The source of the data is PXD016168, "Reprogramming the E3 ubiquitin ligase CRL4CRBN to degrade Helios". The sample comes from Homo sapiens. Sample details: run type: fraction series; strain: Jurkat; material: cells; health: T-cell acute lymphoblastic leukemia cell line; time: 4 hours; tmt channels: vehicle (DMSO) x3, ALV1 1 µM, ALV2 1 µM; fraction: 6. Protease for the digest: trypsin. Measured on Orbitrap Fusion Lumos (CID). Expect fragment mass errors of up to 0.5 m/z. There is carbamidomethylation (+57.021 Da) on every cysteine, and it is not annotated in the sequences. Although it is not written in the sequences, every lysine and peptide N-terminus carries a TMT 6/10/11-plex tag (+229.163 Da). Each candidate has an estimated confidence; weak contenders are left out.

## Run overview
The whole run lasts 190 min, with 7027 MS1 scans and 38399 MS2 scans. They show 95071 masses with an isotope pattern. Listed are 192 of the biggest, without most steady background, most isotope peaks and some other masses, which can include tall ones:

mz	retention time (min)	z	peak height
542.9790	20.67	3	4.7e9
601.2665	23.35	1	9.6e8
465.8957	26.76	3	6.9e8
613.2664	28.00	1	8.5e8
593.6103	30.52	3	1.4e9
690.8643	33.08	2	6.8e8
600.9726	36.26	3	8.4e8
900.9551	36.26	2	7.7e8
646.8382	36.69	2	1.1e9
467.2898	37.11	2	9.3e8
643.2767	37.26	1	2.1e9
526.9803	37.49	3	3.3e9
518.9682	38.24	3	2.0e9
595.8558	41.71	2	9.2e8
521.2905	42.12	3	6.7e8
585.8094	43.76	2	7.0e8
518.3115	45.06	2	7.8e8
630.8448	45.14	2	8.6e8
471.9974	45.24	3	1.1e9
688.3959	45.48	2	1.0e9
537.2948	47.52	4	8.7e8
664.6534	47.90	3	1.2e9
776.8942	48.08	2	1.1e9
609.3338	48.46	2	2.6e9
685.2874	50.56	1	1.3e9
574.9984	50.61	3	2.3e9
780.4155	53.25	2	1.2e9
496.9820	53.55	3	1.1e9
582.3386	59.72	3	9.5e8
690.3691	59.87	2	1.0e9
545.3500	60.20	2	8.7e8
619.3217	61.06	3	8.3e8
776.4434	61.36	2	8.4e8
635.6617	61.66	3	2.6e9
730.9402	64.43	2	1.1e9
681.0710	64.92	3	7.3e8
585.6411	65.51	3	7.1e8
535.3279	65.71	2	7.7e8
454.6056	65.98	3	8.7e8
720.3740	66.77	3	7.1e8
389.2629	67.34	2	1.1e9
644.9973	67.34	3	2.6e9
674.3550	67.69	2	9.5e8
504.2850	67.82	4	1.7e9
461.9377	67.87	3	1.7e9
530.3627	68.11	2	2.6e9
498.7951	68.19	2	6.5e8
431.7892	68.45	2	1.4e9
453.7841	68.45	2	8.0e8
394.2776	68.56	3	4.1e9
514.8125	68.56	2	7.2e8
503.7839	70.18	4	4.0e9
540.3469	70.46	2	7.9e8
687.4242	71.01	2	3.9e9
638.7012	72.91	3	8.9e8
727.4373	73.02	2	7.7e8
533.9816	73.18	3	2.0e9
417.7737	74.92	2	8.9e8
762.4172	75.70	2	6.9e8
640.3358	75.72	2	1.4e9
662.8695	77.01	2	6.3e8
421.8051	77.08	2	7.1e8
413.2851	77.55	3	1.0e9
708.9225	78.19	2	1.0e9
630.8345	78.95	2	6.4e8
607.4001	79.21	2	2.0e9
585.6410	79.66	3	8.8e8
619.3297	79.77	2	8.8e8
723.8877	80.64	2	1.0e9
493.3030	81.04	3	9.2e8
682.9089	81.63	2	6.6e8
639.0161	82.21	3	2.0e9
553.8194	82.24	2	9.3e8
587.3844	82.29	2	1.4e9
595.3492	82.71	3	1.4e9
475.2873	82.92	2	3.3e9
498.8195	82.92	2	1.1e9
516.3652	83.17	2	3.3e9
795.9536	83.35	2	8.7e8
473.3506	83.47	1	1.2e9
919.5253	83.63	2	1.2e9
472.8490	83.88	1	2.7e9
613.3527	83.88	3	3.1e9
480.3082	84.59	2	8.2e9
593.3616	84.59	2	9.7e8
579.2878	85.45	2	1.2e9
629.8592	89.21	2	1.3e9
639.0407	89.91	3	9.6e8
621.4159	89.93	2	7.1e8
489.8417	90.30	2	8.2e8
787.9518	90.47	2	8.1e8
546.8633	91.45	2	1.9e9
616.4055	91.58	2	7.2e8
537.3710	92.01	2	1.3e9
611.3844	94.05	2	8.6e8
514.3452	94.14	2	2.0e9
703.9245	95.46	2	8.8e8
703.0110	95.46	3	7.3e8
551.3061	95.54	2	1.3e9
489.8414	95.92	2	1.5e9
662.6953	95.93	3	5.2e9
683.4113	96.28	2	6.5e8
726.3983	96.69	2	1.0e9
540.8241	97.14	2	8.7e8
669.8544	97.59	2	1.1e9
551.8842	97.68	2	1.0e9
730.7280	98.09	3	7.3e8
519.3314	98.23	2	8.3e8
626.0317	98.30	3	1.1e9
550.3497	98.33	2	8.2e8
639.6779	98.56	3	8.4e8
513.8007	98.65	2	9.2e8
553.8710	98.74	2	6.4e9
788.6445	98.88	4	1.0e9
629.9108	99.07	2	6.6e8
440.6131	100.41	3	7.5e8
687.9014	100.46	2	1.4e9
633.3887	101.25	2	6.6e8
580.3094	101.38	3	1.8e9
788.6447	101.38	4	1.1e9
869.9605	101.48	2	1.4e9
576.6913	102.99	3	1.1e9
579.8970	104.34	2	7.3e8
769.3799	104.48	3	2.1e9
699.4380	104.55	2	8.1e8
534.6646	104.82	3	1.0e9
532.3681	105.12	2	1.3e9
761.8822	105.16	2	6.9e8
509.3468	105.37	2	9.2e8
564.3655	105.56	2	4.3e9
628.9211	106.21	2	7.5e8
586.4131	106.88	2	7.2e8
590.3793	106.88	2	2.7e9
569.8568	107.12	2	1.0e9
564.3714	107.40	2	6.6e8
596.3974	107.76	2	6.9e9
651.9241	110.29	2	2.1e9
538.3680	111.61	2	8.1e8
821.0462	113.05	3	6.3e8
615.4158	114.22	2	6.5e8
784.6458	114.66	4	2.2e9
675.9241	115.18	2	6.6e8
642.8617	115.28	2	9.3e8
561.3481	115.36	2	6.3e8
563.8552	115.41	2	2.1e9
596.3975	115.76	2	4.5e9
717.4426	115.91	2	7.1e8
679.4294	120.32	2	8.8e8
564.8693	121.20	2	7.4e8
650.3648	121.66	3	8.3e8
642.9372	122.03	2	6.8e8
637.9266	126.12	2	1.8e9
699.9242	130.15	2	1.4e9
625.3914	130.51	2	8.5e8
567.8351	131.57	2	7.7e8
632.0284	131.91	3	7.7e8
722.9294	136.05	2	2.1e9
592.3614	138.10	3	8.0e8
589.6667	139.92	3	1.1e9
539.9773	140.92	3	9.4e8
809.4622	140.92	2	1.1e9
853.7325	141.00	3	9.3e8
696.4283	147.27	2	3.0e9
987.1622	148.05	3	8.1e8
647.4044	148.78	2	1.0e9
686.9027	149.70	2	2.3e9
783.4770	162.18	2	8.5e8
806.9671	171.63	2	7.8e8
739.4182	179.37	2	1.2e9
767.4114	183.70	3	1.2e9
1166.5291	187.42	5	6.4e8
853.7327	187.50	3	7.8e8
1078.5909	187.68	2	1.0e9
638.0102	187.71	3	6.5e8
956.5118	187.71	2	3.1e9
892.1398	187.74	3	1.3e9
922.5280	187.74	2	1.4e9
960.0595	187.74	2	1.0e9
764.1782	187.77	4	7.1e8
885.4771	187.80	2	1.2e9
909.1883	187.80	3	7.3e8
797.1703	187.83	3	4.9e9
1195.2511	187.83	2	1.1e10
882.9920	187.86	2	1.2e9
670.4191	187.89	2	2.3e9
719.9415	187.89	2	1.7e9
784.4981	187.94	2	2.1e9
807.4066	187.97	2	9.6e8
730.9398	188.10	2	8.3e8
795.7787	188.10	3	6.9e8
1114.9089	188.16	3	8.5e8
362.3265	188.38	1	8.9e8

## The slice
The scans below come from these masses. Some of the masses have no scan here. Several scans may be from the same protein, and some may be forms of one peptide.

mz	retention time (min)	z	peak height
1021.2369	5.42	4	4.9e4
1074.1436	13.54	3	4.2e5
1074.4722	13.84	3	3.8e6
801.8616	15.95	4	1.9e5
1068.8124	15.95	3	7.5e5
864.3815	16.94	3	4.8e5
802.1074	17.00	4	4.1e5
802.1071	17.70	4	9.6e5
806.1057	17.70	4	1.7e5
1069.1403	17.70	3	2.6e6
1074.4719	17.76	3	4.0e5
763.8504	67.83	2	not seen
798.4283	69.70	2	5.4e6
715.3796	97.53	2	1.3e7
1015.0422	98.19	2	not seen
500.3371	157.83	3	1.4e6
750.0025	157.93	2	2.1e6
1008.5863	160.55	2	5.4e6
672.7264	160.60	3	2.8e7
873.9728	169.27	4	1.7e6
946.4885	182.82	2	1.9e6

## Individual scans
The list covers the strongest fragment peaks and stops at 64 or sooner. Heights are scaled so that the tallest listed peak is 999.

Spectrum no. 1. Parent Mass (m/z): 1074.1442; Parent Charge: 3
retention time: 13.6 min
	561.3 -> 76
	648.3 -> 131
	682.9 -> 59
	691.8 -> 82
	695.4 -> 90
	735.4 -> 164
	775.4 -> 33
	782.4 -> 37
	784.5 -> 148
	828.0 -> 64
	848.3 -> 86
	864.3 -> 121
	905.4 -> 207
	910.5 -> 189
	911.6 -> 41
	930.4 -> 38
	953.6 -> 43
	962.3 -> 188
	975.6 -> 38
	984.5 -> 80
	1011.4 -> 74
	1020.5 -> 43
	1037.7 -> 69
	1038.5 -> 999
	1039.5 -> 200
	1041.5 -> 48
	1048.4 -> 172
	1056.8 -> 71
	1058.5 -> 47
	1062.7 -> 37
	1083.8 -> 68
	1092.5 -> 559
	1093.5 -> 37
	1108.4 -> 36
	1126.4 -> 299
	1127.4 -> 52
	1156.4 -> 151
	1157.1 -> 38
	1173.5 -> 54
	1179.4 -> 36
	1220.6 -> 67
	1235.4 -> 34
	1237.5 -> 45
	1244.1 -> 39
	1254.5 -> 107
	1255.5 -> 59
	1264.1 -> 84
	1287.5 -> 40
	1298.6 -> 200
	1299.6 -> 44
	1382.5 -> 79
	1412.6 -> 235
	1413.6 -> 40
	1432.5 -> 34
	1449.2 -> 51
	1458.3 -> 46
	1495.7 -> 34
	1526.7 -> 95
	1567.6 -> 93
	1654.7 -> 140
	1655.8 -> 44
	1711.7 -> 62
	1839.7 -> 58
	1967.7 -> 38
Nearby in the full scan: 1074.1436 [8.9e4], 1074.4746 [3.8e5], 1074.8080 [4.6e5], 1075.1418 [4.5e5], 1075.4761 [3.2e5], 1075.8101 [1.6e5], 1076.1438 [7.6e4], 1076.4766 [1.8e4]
Sequence: QSSYSQQPYNNQGQQQNM[Oxidation]ESSGSQGGR (0.99)
Peak labels: 561.3 is y6, 648.3 is y7, 695.4 is b4, 735.4 is y8, 782.4 is b5, 848.3 is y16++, 864.3 is y9, 910.5 is b6, 962.3 is y18++, 975.6 is b15-H2O++, 984.5 is b15++, 1011.4 is y10, 1020.5 is b7-H2O, 1038.5 is b7, 1039.5 is b7 isotope, 1048.4 is b16++, 1108.4 is y11-NH3, 1156.4 is y21++, 1235.4 is y12-H2O, 1254.5 is y23-H2O++, 1298.6 is b9, 1299.6 is b9 isotope, 1412.6 is b10, 1413.6 is b10 isotope, 1526.7 is b11, 1654.7 is b12, 1655.8 is b12 isotope, 1711.7 is b13, 1839.7 is b14, 1967.7 is b15

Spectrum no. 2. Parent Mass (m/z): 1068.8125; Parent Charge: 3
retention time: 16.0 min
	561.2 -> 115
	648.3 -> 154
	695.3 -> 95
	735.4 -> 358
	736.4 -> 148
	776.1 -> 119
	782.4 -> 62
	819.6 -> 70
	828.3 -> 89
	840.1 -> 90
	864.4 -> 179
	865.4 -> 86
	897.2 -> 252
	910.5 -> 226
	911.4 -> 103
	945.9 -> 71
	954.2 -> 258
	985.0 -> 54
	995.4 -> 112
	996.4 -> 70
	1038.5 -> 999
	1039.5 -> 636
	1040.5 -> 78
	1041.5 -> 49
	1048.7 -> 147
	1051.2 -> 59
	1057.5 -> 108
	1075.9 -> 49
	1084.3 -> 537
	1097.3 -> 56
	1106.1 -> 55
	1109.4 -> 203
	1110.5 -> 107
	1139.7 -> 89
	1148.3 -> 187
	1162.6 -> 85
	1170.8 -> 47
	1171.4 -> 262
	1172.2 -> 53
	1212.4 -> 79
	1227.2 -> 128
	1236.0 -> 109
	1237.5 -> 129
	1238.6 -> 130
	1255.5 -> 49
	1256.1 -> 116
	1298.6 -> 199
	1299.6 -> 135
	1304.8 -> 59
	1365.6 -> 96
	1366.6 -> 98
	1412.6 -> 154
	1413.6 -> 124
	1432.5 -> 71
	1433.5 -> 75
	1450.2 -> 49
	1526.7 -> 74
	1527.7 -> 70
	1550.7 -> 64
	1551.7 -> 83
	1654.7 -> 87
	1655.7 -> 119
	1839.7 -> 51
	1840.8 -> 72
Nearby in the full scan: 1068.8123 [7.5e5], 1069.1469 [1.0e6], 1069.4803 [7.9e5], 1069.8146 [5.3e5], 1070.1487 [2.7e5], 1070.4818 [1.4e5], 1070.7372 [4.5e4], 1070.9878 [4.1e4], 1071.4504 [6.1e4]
Against scan 1, this peptide measures about 16.00 Da lighter. Recurring here: scan 1's b11, b12, b14, b16++, y6, y7, y8 and y9. Shifted by that mass, divided by the ion's charge: scan 1's y10 to 995.4, y16++ to 840.1, y18++ to 954.2, y21++ to 1148.3.
Sequence: QSSYSQQPYNNQGQQQNMESSGSQGGR (0.99)
Peak labels: 561.2 is y6, 648.3 is y7, 695.3 is b4, 735.4 is y8, 736.4 is y8 isotope, 776.1 is y15++, 782.4 is b5, 840.1 is y16++, 864.4 is y9, 865.4 is y9 isotope, 897.2 is y17++, 910.5 is b6, 911.4 is b6 isotope, 954.2 is y18++, 995.4 is y10, 996.4 is y10 isotope, 1038.5 is b7, 1039.5 is b7 isotope, 1048.7 is b16++, 1084.3 is y20++, 1109.4 is y11, 1110.5 is y11 isotope, 1148.3 is y21++, 1171.4 is b18++, 1236.0 is b19++, 1237.5 is y12, 1255.5 is y23++, 1298.6 is b9, 1299.6 is b9 isotope, 1365.6 is y13, 1366.6 is y13 isotope, 1412.6 is b10, 1413.6 is b10 isotope, 1526.7 is b11, 1527.7 is b11 isotope, 1550.7 is y15, 1654.7 is b12, 1839.7 is b14, 1840.8 is b14 isotope

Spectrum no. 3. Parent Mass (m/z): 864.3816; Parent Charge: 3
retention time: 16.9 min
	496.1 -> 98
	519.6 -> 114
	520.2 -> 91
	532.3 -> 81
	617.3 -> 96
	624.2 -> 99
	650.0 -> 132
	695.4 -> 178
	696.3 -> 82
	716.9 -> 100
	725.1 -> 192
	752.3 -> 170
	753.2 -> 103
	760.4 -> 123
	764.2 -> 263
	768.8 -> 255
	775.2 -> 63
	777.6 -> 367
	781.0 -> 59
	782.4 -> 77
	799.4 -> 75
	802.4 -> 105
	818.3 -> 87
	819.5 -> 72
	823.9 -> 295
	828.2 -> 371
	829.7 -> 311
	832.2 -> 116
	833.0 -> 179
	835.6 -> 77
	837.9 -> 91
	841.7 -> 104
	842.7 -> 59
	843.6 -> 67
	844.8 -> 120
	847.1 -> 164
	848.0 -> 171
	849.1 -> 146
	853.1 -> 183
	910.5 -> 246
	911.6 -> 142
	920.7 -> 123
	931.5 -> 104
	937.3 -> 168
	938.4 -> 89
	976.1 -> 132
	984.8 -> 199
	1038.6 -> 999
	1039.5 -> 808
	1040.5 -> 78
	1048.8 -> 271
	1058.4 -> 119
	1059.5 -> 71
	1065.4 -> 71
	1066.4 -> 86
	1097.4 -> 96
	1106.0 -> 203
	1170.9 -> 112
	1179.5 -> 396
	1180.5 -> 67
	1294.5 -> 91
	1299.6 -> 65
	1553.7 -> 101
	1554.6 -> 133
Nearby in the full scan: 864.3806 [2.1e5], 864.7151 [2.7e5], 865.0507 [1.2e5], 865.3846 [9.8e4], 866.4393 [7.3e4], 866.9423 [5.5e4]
Compared with scan 1, the neutral mass is about 629.29 Da lighter. Shared peaks include that scan's b4, b5, b6, b7 and b16++.
Sequence: QSSYSQQPYNNQGQQQNM[Oxidation]ES (0.99)
Peak labels: 496.1 is y4, 532.3 is b3, 624.2 is y5, 695.4 is b4, 696.3 is b4 isotope, 752.3 is y6, 753.2 is y6 isotope, 782.4 is b5, 828.2 is b12++, 910.5 is b6, 911.6 is b6 isotope, 920.7 is b14++, 937.3 is y8, 938.4 is y8 isotope, 1038.6 is b7, 1039.5 is b7 isotope, 1048.8 is b16++, 1065.4 is y9, 1106.0 is b17++, 1179.5 is y10, 1180.5 is y10 isotope, 1553.7 is y13

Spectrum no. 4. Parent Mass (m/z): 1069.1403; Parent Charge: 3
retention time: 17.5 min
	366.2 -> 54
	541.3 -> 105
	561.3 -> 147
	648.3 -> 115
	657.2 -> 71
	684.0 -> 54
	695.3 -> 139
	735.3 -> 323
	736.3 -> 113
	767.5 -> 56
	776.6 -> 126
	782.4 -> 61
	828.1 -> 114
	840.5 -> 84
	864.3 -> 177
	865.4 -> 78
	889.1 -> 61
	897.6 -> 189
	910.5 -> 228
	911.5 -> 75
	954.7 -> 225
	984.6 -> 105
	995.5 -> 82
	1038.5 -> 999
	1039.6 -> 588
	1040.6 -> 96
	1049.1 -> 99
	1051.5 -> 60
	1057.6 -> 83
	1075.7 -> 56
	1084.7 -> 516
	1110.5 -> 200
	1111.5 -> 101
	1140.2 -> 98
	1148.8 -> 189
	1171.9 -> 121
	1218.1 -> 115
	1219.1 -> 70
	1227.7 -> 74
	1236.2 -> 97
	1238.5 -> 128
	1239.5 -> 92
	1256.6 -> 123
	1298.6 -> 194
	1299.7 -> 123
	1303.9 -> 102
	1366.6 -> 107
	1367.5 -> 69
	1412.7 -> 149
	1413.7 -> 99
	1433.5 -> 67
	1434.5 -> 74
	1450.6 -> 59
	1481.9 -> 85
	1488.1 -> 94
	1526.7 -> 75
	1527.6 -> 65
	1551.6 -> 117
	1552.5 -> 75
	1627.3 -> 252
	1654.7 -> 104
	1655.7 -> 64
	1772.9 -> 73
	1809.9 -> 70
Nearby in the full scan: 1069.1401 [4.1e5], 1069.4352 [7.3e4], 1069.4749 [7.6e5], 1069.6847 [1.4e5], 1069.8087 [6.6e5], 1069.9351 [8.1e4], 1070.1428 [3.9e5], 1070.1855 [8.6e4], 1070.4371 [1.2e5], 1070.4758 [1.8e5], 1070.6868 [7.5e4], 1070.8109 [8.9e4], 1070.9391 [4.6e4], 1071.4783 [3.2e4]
Against scan 2, the neutral mass is about 0.98 Da heavier. The peaks in common include scan 2's y9, y10, y15++, y16++, y17++, y18++, y20++ and y21++.
Sequence: QSSYSQQPYNNQGQQQN[Deamidated]MESSGSQGGR (0.85) / QSSYSQQPYNNQGQQQ[Deamidated]NMESSGSQGGR (0.10)
Too few site-determining ions to place the modification firmly.
Peak labels (best match): 561.3 is y6, 648.3 is y7, 684.0 is y13++, 695.3 is b4, 735.3 is y8, 736.3 is y8 isotope, 767.5 is y15-H2O++, 776.6 is y15++, 782.4 is b5, 828.1 is b12++, 840.5 is y16++, 864.3 is y9, 865.4 is y9 isotope, 897.6 is y17++, 910.5 is b6, 954.7 is y18++, 984.6 is b15++, 995.5 is y10, 1038.5 is b7, 1039.6 is b7 isotope, 1084.7 is y20++, 1110.5 is y11, 1111.5 is y11 isotope, 1148.8 is y21++, 1171.9 is b18++, 1236.2 is b19++, 1238.5 is y12, 1239.5 is y12 isotope, 1298.6 is b9, 1299.7 is b9 isotope, 1366.6 is y13, 1367.5 is y13 isotope, 1412.7 is b10, 1413.7 is b10 isotope, 1488.1 is b25++, 1526.7 is b11, 1527.6 is b11 isotope, 1551.6 is y15, 1552.5 is y15 isotope, 1654.7 is b12, 1655.7 is b12 isotope

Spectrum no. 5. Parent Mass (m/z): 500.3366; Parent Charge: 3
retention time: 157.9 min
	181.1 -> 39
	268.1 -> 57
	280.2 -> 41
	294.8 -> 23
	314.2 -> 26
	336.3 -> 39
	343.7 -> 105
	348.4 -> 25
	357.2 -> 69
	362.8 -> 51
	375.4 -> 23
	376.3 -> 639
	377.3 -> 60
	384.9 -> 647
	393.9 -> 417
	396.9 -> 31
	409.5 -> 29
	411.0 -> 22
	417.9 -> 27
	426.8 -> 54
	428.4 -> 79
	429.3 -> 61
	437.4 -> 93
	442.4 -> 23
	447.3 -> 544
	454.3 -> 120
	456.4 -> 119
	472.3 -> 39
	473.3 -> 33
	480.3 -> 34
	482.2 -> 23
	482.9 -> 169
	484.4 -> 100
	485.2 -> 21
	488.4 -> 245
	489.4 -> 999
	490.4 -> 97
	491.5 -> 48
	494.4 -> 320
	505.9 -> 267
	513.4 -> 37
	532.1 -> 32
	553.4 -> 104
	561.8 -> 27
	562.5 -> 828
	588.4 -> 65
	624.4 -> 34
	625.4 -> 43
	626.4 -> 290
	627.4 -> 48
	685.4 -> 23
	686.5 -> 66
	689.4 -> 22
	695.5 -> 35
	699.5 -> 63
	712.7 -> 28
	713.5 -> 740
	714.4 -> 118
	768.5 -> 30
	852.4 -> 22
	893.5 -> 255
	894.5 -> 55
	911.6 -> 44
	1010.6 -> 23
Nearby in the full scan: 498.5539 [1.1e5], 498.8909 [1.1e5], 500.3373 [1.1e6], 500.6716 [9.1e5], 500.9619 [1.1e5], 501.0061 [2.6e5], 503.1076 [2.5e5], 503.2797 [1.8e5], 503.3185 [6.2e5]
Sequence: VALISPTVLK (0.99)
Peak labels: 357.2 is b5++, 376.3 is y1, 377.3 is y1 isotope, 384.9 is y5-H2O++, 393.9 is y5++, 437.4 is y6++, 447.3 is b7-H2O++, 456.4 is b7++, 472.3 is y2-NH3, 489.4 is y2, 490.4 is y2 isotope, 505.9 is b8++, 513.4 is b3, 553.4 is b9-H2O++, 562.5 is b9++, 588.4 is y3, 626.4 is b4, 627.4 is b4 isotope, 689.4 is y4, 695.5 is b5-H2O, 713.5 is b5, 714.4 is b5 isotope, 768.5 is y5-H2O, 893.5 is b7-H2O, 894.5 is b7-H2O isotope, 911.6 is b7, 1010.6 is b8

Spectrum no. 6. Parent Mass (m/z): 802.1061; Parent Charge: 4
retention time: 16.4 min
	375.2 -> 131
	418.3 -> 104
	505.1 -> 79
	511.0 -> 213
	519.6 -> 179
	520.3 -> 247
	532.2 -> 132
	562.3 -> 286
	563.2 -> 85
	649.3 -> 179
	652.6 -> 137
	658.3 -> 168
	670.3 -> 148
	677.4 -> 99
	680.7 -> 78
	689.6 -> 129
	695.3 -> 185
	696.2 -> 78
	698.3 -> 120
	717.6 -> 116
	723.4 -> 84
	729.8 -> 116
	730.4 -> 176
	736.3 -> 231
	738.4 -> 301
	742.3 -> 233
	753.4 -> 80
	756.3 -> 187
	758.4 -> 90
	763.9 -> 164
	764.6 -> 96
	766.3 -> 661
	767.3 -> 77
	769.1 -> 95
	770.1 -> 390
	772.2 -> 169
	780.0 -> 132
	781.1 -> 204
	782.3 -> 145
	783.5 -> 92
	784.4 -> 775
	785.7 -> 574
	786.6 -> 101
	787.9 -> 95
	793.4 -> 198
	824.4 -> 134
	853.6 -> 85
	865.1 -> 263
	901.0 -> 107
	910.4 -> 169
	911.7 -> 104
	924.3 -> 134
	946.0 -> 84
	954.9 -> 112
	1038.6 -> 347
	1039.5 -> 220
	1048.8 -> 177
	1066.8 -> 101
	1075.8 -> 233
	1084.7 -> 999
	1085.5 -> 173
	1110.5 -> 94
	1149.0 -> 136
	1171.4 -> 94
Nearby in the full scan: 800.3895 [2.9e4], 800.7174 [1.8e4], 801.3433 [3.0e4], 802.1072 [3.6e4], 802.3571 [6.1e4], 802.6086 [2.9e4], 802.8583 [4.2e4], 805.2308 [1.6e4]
The same neutral mass as scan 4, at another charge. A modification may sit on another residue here, which would move the fragments between the two sites. The peaks in common include that scan's b4, b6, b7, y11, y18++, y20++ and y21++.
Sequence: QSSYSQQPYNNQGQQQNMESSGSQ[Deamidated]GGR (0.95)
Peak labels: 418.3 is y4, 505.1 is y5, 532.2 is b3, 562.3 is y6, 563.2 is y6 isotope, 649.3 is y7, 677.4 is b4-H2O, 695.3 is b4, 696.2 is b4 isotope, 736.3 is y8, 910.4 is b6, 954.9 is y18++, 1038.6 is b7, 1039.5 is b7 isotope, 1084.7 is y20++, 1110.5 is y11, 1149.0 is y21++

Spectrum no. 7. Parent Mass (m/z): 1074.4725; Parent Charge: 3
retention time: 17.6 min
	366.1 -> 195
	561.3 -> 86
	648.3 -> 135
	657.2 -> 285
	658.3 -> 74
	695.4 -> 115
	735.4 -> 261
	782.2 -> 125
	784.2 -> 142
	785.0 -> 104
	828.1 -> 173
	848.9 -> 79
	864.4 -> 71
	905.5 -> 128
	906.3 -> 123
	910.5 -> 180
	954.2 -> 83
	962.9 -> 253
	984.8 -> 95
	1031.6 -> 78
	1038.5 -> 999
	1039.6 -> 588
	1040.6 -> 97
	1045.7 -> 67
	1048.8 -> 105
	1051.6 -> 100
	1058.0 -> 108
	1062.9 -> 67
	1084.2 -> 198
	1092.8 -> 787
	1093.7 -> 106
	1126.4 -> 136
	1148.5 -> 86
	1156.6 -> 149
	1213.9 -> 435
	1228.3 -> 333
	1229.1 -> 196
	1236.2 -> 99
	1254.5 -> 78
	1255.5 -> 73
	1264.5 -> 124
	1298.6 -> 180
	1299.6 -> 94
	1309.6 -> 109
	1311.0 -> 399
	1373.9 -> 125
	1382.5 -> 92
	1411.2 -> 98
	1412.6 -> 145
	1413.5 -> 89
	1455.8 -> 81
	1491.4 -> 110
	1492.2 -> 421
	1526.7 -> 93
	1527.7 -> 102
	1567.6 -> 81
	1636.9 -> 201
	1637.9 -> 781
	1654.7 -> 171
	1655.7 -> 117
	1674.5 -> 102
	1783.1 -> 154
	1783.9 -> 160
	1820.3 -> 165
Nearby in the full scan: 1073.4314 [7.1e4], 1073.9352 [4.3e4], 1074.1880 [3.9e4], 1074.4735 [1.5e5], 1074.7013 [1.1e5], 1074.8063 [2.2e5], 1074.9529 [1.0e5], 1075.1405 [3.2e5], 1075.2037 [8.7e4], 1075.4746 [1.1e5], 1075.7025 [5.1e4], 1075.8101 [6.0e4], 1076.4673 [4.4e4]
Against scan 1, the neutral mass is about 0.98 Da heavier. Shared peaks include that scan's b12, b15++, b16++, y6, y7, y8, y9 and y21++.
Sequence: QSSYSQQPYNNQGQQQN[Deamidated]M[Oxidation]ESSGSQGGR (0.90) / QSSYSQQPYNNQGQQQ[Deamidated]NM[Oxidation]ESSGSQGGR (0.05)
Too few site-determining ions to place the modification firmly.
Peak labels (best match): 561.3 is y6, 648.3 is y7, 695.4 is b4, 735.4 is y8, 784.2 is y15++, 828.1 is b12++, 864.4 is y9, 905.5 is y17++, 910.5 is b6, 984.8 is b15++, 1038.5 is b7, 1039.6 is b7 isotope, 1048.8 is b16++, 1092.8 is y20++, 1126.4 is y11, 1156.6 is y21++, 1254.5 is y12, 1255.5 is y12 isotope, 1298.6 is b9, 1299.6 is b9 isotope, 1382.5 is y13, 1412.6 is b10, 1413.5 is b10 isotope, 1526.7 is b11, 1527.7 is b11 isotope, 1567.6 is y15, 1654.7 is b12, 1655.7 is b12 isotope

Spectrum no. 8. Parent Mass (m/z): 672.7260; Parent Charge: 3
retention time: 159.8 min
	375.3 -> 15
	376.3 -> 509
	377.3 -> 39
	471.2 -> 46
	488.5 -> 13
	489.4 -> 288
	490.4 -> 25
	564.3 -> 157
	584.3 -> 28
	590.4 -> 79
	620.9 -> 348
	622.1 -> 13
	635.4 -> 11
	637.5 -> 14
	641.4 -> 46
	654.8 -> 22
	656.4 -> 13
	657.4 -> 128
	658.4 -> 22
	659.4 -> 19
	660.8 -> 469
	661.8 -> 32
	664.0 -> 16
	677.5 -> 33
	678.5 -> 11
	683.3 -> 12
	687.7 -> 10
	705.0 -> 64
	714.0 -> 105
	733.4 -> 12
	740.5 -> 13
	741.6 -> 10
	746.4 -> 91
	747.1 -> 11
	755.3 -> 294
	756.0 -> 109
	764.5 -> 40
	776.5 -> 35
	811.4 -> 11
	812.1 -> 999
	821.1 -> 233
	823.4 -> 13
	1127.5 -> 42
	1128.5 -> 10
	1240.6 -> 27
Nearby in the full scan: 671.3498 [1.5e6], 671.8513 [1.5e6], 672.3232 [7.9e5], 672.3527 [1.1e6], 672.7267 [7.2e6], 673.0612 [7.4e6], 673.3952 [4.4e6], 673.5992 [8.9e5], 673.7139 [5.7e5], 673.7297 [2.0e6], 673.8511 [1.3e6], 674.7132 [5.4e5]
Sequence: SLQVPEDELVSTLK (0.99)
Peak labels: 376.3 is y1, 377.3 is y1 isotope, 489.4 is y2, 490.4 is y2 isotope, 564.3 is b8++, 590.4 is y3, 620.9 is b9++, 657.4 is b4, 658.4 is b4 isotope, 677.5 is y4, 678.5 is y4 isotope, 705.0 is b11-H2O++, 714.0 is b11++, 755.3 is b12-H2O++, 764.5 is b12++, 776.5 is y5, 812.1 is b13-H2O++, 821.1 is b13++, 1127.5 is b8, 1128.5 is b8 isotope, 1240.6 is b9

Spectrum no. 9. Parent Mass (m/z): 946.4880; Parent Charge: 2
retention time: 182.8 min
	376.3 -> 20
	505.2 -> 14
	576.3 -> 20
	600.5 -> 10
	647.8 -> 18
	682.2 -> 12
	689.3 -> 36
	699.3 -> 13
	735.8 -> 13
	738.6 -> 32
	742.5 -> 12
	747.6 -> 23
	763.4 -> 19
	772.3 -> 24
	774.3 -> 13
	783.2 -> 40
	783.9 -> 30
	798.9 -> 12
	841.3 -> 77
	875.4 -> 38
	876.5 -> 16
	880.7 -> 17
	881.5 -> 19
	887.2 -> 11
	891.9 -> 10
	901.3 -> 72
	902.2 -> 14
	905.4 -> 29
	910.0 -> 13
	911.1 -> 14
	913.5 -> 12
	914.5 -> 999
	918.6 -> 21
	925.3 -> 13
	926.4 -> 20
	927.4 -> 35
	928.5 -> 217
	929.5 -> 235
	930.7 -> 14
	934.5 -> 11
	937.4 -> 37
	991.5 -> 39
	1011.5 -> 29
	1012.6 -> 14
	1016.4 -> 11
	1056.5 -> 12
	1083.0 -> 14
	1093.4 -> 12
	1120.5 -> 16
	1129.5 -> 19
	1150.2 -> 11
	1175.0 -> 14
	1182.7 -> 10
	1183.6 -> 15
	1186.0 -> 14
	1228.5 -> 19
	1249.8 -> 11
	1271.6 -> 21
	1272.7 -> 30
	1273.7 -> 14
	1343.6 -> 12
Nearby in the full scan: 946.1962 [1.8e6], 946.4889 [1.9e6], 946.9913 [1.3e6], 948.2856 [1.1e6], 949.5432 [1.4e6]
Sequence: SM[Oxidation]SLVLDEFYSSLR (0.90)
Peak labels: 772.3 is y6, 901.3 is y7, 902.2 is y7 isotope, 937.4 is precursor-H2O++, 991.5 is b7

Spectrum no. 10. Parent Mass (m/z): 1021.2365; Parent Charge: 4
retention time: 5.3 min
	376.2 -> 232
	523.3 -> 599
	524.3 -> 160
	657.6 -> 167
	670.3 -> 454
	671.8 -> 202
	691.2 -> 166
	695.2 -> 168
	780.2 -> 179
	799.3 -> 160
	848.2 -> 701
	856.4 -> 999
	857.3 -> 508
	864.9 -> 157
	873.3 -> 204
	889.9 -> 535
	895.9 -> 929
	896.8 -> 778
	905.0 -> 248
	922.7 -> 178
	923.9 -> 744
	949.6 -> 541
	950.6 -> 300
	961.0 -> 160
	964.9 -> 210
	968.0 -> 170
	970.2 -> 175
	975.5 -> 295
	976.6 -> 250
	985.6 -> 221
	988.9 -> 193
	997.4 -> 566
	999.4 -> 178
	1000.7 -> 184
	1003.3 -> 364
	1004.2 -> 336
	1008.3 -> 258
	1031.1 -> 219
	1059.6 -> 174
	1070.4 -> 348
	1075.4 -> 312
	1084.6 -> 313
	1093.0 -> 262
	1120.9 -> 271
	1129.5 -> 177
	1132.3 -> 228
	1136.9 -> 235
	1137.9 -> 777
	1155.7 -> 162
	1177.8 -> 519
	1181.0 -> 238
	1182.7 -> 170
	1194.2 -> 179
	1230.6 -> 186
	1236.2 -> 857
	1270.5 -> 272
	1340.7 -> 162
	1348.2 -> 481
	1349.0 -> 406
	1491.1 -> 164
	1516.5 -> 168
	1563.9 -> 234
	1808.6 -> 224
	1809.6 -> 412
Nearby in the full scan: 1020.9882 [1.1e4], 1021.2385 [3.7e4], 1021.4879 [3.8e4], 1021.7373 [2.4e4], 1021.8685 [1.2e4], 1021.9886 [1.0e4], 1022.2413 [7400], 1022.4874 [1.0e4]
Sequence: TDADSESDNSDNNTIFVQGLGEGVSTDQVGEFFK as its M+1 isotope (0.85) / other (0.15)
Peak labels: 376.2 is y1, 523.3 is y2, 524.3 is y2 isotope, 670.3 is y3, 799.3 is y4, 848.2 is b6, 856.4 is y5, 857.3 is y5 isotope, 864.9 is y14++, 905.0 is b15++, 1120.9 is b19++, 1136.9 is y19++, 1270.5 is b22++, 1348.2 is b24++, 1516.5 is y26++, 1563.9 is b28++, 1808.6 is b15

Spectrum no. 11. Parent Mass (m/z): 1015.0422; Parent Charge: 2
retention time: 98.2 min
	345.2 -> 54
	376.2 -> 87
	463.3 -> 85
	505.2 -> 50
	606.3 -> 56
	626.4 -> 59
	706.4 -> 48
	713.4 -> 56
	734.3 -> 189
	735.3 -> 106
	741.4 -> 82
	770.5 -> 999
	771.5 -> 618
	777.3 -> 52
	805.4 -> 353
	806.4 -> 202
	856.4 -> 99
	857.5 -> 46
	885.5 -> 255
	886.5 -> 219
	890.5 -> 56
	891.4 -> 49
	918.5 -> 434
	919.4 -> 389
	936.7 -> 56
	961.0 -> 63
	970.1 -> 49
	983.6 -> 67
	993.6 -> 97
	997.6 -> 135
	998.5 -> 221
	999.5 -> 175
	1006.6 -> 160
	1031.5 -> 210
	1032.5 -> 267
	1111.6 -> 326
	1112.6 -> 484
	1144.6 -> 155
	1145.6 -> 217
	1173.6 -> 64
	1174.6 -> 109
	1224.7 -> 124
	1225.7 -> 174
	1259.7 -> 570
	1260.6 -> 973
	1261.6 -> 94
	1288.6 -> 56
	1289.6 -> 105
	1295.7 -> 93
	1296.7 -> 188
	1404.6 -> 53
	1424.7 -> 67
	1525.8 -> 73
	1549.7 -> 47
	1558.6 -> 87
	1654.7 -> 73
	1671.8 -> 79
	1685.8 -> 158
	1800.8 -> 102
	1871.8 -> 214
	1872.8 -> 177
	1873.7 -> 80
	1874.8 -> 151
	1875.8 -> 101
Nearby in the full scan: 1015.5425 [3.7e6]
Sequence: DCTQAILLDGSYSK (0.99)
Peak labels: 345.2 is b1, 376.2 is y1, 463.3 is y2, 505.2 is b2, 606.3 is b3, 626.4 is y3, 706.4 is a4, 713.4 is y4, 734.3 is b4, 735.3 is b4 isotope, 770.5 is y5, 771.5 is y5 isotope, 777.3 is a5, 805.4 is b5, 806.4 is b5 isotope, 885.5 is y6, 890.5 is a6, 918.5 is b6, 998.5 is y7, 999.5 is y7 isotope, 1031.5 is b7, 1111.6 is y8, 1144.6 is b8, 1224.7 is y9, 1259.7 is b9, 1295.7 is y10, 1549.7 is b12-NH3

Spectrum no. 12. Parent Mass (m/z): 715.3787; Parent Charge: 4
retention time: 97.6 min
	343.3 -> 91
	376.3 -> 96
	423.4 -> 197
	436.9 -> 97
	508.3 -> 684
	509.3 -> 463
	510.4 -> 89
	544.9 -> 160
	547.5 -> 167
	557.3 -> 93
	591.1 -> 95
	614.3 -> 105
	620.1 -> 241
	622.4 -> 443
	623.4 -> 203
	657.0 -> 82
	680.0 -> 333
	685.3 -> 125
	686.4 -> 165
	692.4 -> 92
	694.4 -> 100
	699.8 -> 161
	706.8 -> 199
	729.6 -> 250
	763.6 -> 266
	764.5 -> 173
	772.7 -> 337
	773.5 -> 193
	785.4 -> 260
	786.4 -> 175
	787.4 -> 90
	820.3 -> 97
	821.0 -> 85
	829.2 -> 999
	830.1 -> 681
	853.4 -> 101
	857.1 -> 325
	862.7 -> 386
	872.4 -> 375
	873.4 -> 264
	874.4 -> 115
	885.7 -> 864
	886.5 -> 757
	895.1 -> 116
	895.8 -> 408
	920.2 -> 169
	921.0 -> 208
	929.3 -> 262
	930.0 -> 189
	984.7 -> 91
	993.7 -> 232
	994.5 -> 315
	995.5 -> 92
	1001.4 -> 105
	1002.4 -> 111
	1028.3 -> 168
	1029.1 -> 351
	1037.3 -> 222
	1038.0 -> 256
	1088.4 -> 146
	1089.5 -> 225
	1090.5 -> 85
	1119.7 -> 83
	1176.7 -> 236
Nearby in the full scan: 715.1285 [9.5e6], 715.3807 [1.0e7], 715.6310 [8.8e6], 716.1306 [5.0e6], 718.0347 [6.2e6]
Sequence: not identified

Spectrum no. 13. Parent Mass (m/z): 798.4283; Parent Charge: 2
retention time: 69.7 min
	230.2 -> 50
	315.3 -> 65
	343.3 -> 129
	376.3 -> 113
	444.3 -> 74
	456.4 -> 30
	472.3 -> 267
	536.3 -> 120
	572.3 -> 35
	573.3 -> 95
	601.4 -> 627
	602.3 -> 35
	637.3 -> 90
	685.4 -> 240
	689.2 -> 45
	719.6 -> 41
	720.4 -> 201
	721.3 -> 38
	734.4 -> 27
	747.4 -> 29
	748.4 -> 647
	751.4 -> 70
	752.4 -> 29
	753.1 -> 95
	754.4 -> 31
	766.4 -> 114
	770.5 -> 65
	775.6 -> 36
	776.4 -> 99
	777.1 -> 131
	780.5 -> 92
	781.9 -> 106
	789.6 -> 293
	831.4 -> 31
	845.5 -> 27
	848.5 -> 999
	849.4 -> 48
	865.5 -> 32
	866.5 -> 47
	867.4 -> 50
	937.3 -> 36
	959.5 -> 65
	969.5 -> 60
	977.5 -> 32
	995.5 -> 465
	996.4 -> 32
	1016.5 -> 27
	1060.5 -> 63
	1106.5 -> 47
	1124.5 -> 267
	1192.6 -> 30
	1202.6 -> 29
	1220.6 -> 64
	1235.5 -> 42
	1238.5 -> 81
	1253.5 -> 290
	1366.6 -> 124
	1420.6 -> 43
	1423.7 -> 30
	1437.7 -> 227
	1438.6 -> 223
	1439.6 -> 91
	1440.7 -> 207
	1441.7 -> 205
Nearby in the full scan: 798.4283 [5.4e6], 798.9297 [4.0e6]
Sequence: LEEFPNTCK (0.99)
Peak labels: 315.3 is a1, 343.3 is b1, 376.3 is y1, 444.3 is a2, 472.3 is b2, 536.3 is y2, 573.3 is a3, 601.4 is b3, 602.3 is b3 isotope, 637.3 is y3, 720.4 is a4, 734.4 is y4-NH3, 748.4 is b4, 751.4 is y4, 752.4 is y4 isotope, 789.6 is precursor-H2O++, 831.4 is y5-NH3, 845.5 is b5, 848.5 is y5, 849.4 is y5 isotope, 959.5 is b6, 977.5 is y6-H2O, 995.5 is y6, 996.4 is y6 isotope, 1060.5 is b7, 1106.5 is y7-H2O, 1124.5 is y7, 1192.6 is a8, 1202.6 is b8-H2O, 1220.6 is b8, 1235.5 is y8-H2O, 1253.5 is y8

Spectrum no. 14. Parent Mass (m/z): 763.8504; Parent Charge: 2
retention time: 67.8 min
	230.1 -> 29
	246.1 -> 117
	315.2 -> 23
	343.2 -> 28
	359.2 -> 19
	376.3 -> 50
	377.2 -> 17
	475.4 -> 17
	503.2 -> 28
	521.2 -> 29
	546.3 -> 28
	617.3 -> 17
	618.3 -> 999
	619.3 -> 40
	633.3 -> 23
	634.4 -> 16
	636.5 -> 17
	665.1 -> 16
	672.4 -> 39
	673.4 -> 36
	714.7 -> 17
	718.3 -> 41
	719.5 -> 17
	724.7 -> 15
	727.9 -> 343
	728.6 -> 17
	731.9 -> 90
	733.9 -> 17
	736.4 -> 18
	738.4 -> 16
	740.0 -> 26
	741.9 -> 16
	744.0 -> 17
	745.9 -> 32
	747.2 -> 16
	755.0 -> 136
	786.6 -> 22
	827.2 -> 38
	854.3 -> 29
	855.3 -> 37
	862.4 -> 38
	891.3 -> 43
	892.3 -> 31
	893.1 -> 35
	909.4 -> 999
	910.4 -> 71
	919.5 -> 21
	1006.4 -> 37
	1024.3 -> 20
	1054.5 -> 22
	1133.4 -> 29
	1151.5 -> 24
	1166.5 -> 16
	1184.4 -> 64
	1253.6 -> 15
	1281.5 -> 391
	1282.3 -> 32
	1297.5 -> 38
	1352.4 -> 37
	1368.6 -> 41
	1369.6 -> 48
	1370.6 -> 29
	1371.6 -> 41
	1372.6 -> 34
Sequence: LCDPFGSCDAR (0.99)
Peak labels: 246.1 is y2, 315.2 is a1, 343.2 is b1, 521.2 is y4, 618.3 is b3, 619.3 is b3 isotope, 755.0 is precursor-H2O++, 862.4 is b5, 891.3 is y8-H2O, 909.4 is y8, 910.4 is y8 isotope, 919.5 is b6, 1024.3 is y9, 1184.4 is y10, 1281.5 is b9, 1282.3 is b9 isotope, 1352.4 is b10

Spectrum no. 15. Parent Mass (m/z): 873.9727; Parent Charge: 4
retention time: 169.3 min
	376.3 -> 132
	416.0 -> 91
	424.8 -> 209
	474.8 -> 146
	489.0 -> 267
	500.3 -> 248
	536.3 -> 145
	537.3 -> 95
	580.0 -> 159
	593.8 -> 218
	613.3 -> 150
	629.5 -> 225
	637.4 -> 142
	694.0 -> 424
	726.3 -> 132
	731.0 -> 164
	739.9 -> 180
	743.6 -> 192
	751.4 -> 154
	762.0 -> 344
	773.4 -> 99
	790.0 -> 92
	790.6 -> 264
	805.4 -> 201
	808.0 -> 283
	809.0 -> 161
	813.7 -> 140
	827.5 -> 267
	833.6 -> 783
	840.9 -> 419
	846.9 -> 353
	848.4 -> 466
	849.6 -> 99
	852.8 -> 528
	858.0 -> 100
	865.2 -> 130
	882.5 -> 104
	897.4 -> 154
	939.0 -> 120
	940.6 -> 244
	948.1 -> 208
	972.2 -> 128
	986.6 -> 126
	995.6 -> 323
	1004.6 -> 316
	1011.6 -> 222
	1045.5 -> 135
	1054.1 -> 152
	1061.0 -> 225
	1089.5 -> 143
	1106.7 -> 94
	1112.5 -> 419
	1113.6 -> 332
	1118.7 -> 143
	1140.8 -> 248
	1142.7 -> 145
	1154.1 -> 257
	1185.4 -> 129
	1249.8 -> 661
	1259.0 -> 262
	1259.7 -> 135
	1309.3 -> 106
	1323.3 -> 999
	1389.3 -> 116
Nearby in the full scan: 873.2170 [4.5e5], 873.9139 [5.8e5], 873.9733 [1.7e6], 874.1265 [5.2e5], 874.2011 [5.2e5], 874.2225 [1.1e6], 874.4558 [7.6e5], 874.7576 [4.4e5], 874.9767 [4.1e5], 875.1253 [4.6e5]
Against scan 13, the neutral mass is about 1897.02 Da heavier. Shared peaks include that scan's y1, y2, y3, y4, y5 and y6.
Sequence: EKPYPIAEVEQLDRLEEFPNTCK (0.99)
Peak labels: 376.3 is y1, 424.8 is y5++, 489.0 is b4++, 536.3 is y2, 593.8 is b6++, 629.5 is b7++, 637.4 is y3, 694.0 is b8++, 743.6 is b9++, 751.4 is y4, 762.0 is y10++, 808.0 is b10++, 813.7 is b3, 833.6 is b17+++, 848.4 is y5, 849.6 is y5 isotope, 995.6 is y6, 1004.6 is y14++, 1054.1 is y15++, 1118.7 is y16++, 1154.1 is y17++, 1185.4 is b16++, 1249.8 is b17++, 1259.0 is y19++, 1323.3 is b18++, 1389.3 is y21++

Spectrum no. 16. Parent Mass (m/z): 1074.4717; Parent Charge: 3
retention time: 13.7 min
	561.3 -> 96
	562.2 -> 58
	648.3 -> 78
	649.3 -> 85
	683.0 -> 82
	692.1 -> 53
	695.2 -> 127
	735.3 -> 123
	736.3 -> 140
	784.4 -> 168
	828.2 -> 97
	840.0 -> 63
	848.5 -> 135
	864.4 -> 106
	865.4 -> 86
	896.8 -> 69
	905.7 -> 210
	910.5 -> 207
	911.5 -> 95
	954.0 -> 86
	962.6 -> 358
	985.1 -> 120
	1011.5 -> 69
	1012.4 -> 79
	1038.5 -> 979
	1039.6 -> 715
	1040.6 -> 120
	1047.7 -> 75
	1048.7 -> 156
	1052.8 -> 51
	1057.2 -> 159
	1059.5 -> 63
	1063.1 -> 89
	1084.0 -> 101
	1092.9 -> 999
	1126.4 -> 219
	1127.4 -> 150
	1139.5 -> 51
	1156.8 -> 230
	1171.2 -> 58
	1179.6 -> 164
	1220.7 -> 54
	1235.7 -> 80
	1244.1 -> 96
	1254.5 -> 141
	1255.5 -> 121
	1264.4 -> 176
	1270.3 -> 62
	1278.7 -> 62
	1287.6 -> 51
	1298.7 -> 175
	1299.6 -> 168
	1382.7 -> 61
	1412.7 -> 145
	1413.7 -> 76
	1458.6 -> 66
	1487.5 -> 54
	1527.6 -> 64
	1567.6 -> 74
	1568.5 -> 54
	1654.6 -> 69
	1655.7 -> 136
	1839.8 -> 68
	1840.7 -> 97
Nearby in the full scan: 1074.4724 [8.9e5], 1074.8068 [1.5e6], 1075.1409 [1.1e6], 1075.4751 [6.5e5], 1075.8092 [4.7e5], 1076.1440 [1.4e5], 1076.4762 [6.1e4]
Same precursor as scan 7, but 4 min earlier. Shared peaks include scan 7's y11, y12, y13, y15, y15++, y17++, y20++ and y21++.
Sequence: QSSYSQQPYNNQGQQQN[Deamidated]M[Oxidation]ESSGSQGGR (0.80) / QSSYSQQPYNNQGQQQ[Deamidated]NM[Oxidation]ESSGSQGGR (0.05) / other (0.15)
Too few site-determining ions to place the modification firmly.
Peak labels (best match): 561.3 is y6, 648.3 is y7, 683.0 is y13-H2O++, 692.1 is y13++, 735.3 is y8, 784.4 is y15++, 848.5 is y16++, 864.4 is y9, 905.7 is y17++, 910.5 is b6, 911.5 is b6 isotope, 962.6 is y18++, 1011.5 is y10, 1038.5 is b7, 1039.6 is b7 isotope, 1048.7 is b16++, 1092.9 is y20++, 1126.4 is y11, 1127.4 is y11 isotope, 1156.8 is y21++, 1179.6 is b18++, 1220.7 is y22++, 1244.1 is b19++, 1254.5 is y12, 1255.5 is y12 isotope, 1264.4 is y23++, 1278.7 is b20-H2O++, 1287.6 is b20++, 1298.7 is b9, 1299.6 is b9 isotope, 1382.7 is y13, 1412.7 is b10, 1413.7 is b10 isotope, 1567.6 is y15, 1568.5 is y15 isotope, 1654.6 is b12, 1839.8 is b14

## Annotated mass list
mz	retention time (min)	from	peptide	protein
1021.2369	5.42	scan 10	TDADSESDNSDNNTIFVQGLGEGVSTDQVGEFFK as its M+1 isotope	TAF15
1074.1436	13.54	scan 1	QSSYSQQPYNNQGQQQNM[Oxidation]ESSGSQGGR	TAF15
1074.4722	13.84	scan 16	QSSYSQQPYNNQGQQQN[Deamidated]M[Oxidation]ESSGSQGGR (site uncertain)	TAF15
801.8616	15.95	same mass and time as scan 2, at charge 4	QSSYSQQPYNNQGQQQNMESSGSQGGR	TAF15
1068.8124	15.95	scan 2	QSSYSQQPYNNQGQQQNMESSGSQGGR	TAF15
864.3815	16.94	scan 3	QSSYSQQPYNNQGQQQNM[Oxidation]ES	TAF15
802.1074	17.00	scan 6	QSSYSQQPYNNQGQQQNMESSGSQ[Deamidated]GGR	TAF15
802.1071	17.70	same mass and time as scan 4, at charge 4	QSSYSQQPYNNQGQQQN[Deamidated]MESSGSQGGR (site uncertain)	TAF15
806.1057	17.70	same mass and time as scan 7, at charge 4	QSSYSQQPYNNQGQQQN[Deamidated]M[Oxidation]ESSGSQGGR (site uncertain)	TAF15
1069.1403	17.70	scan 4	QSSYSQQPYNNQGQQQN[Deamidated]MESSGSQGGR (site uncertain)	TAF15
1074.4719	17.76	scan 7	QSSYSQQPYNNQGQQQN[Deamidated]M[Oxidation]ESSGSQGGR (site uncertain)	TAF15
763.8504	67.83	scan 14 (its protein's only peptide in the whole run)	LCDPFGSCDAR	REXO1 (rests on one peptide)
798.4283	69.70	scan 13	LEEFPNTCK	LONP2
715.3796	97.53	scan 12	no label	-
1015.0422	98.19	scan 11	DCTQAILLDGSYSK	RPAP3
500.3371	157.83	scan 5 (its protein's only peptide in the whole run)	VALISPTVLK	KDM4D (or a close relative) (rests on one peptide)
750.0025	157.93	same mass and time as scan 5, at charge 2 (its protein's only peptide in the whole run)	VALISPTVLK	KDM4D (or a close relative) (rests on one peptide)
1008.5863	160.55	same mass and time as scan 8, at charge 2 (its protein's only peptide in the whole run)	SLQVPEDELVSTLK	UBL4A (rests on one peptide)
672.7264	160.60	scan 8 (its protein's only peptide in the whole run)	SLQVPEDELVSTLK	UBL4A (rests on one peptide)
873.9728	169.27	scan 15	EKPYPIAEVEQLDRLEEFPNTCK	LONP2
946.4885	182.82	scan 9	SM[Oxidation]SLVLDEFYSSLR	GPN1

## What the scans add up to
- Scans 1, 2, 3, 4, 6, 7, 10 and 16: 3 peptides of TATA-binding protein-associated factor 2N (TAF15, Q92804). These scans cover residues 75-101 and 222-255 of its 592 residues.
- Scans 13 and 15: 2 peptides of Lon protease homolog 2, peroxisomal (LONP2, Q86WA8). These scans cover residues 116-138 of its 852 residues.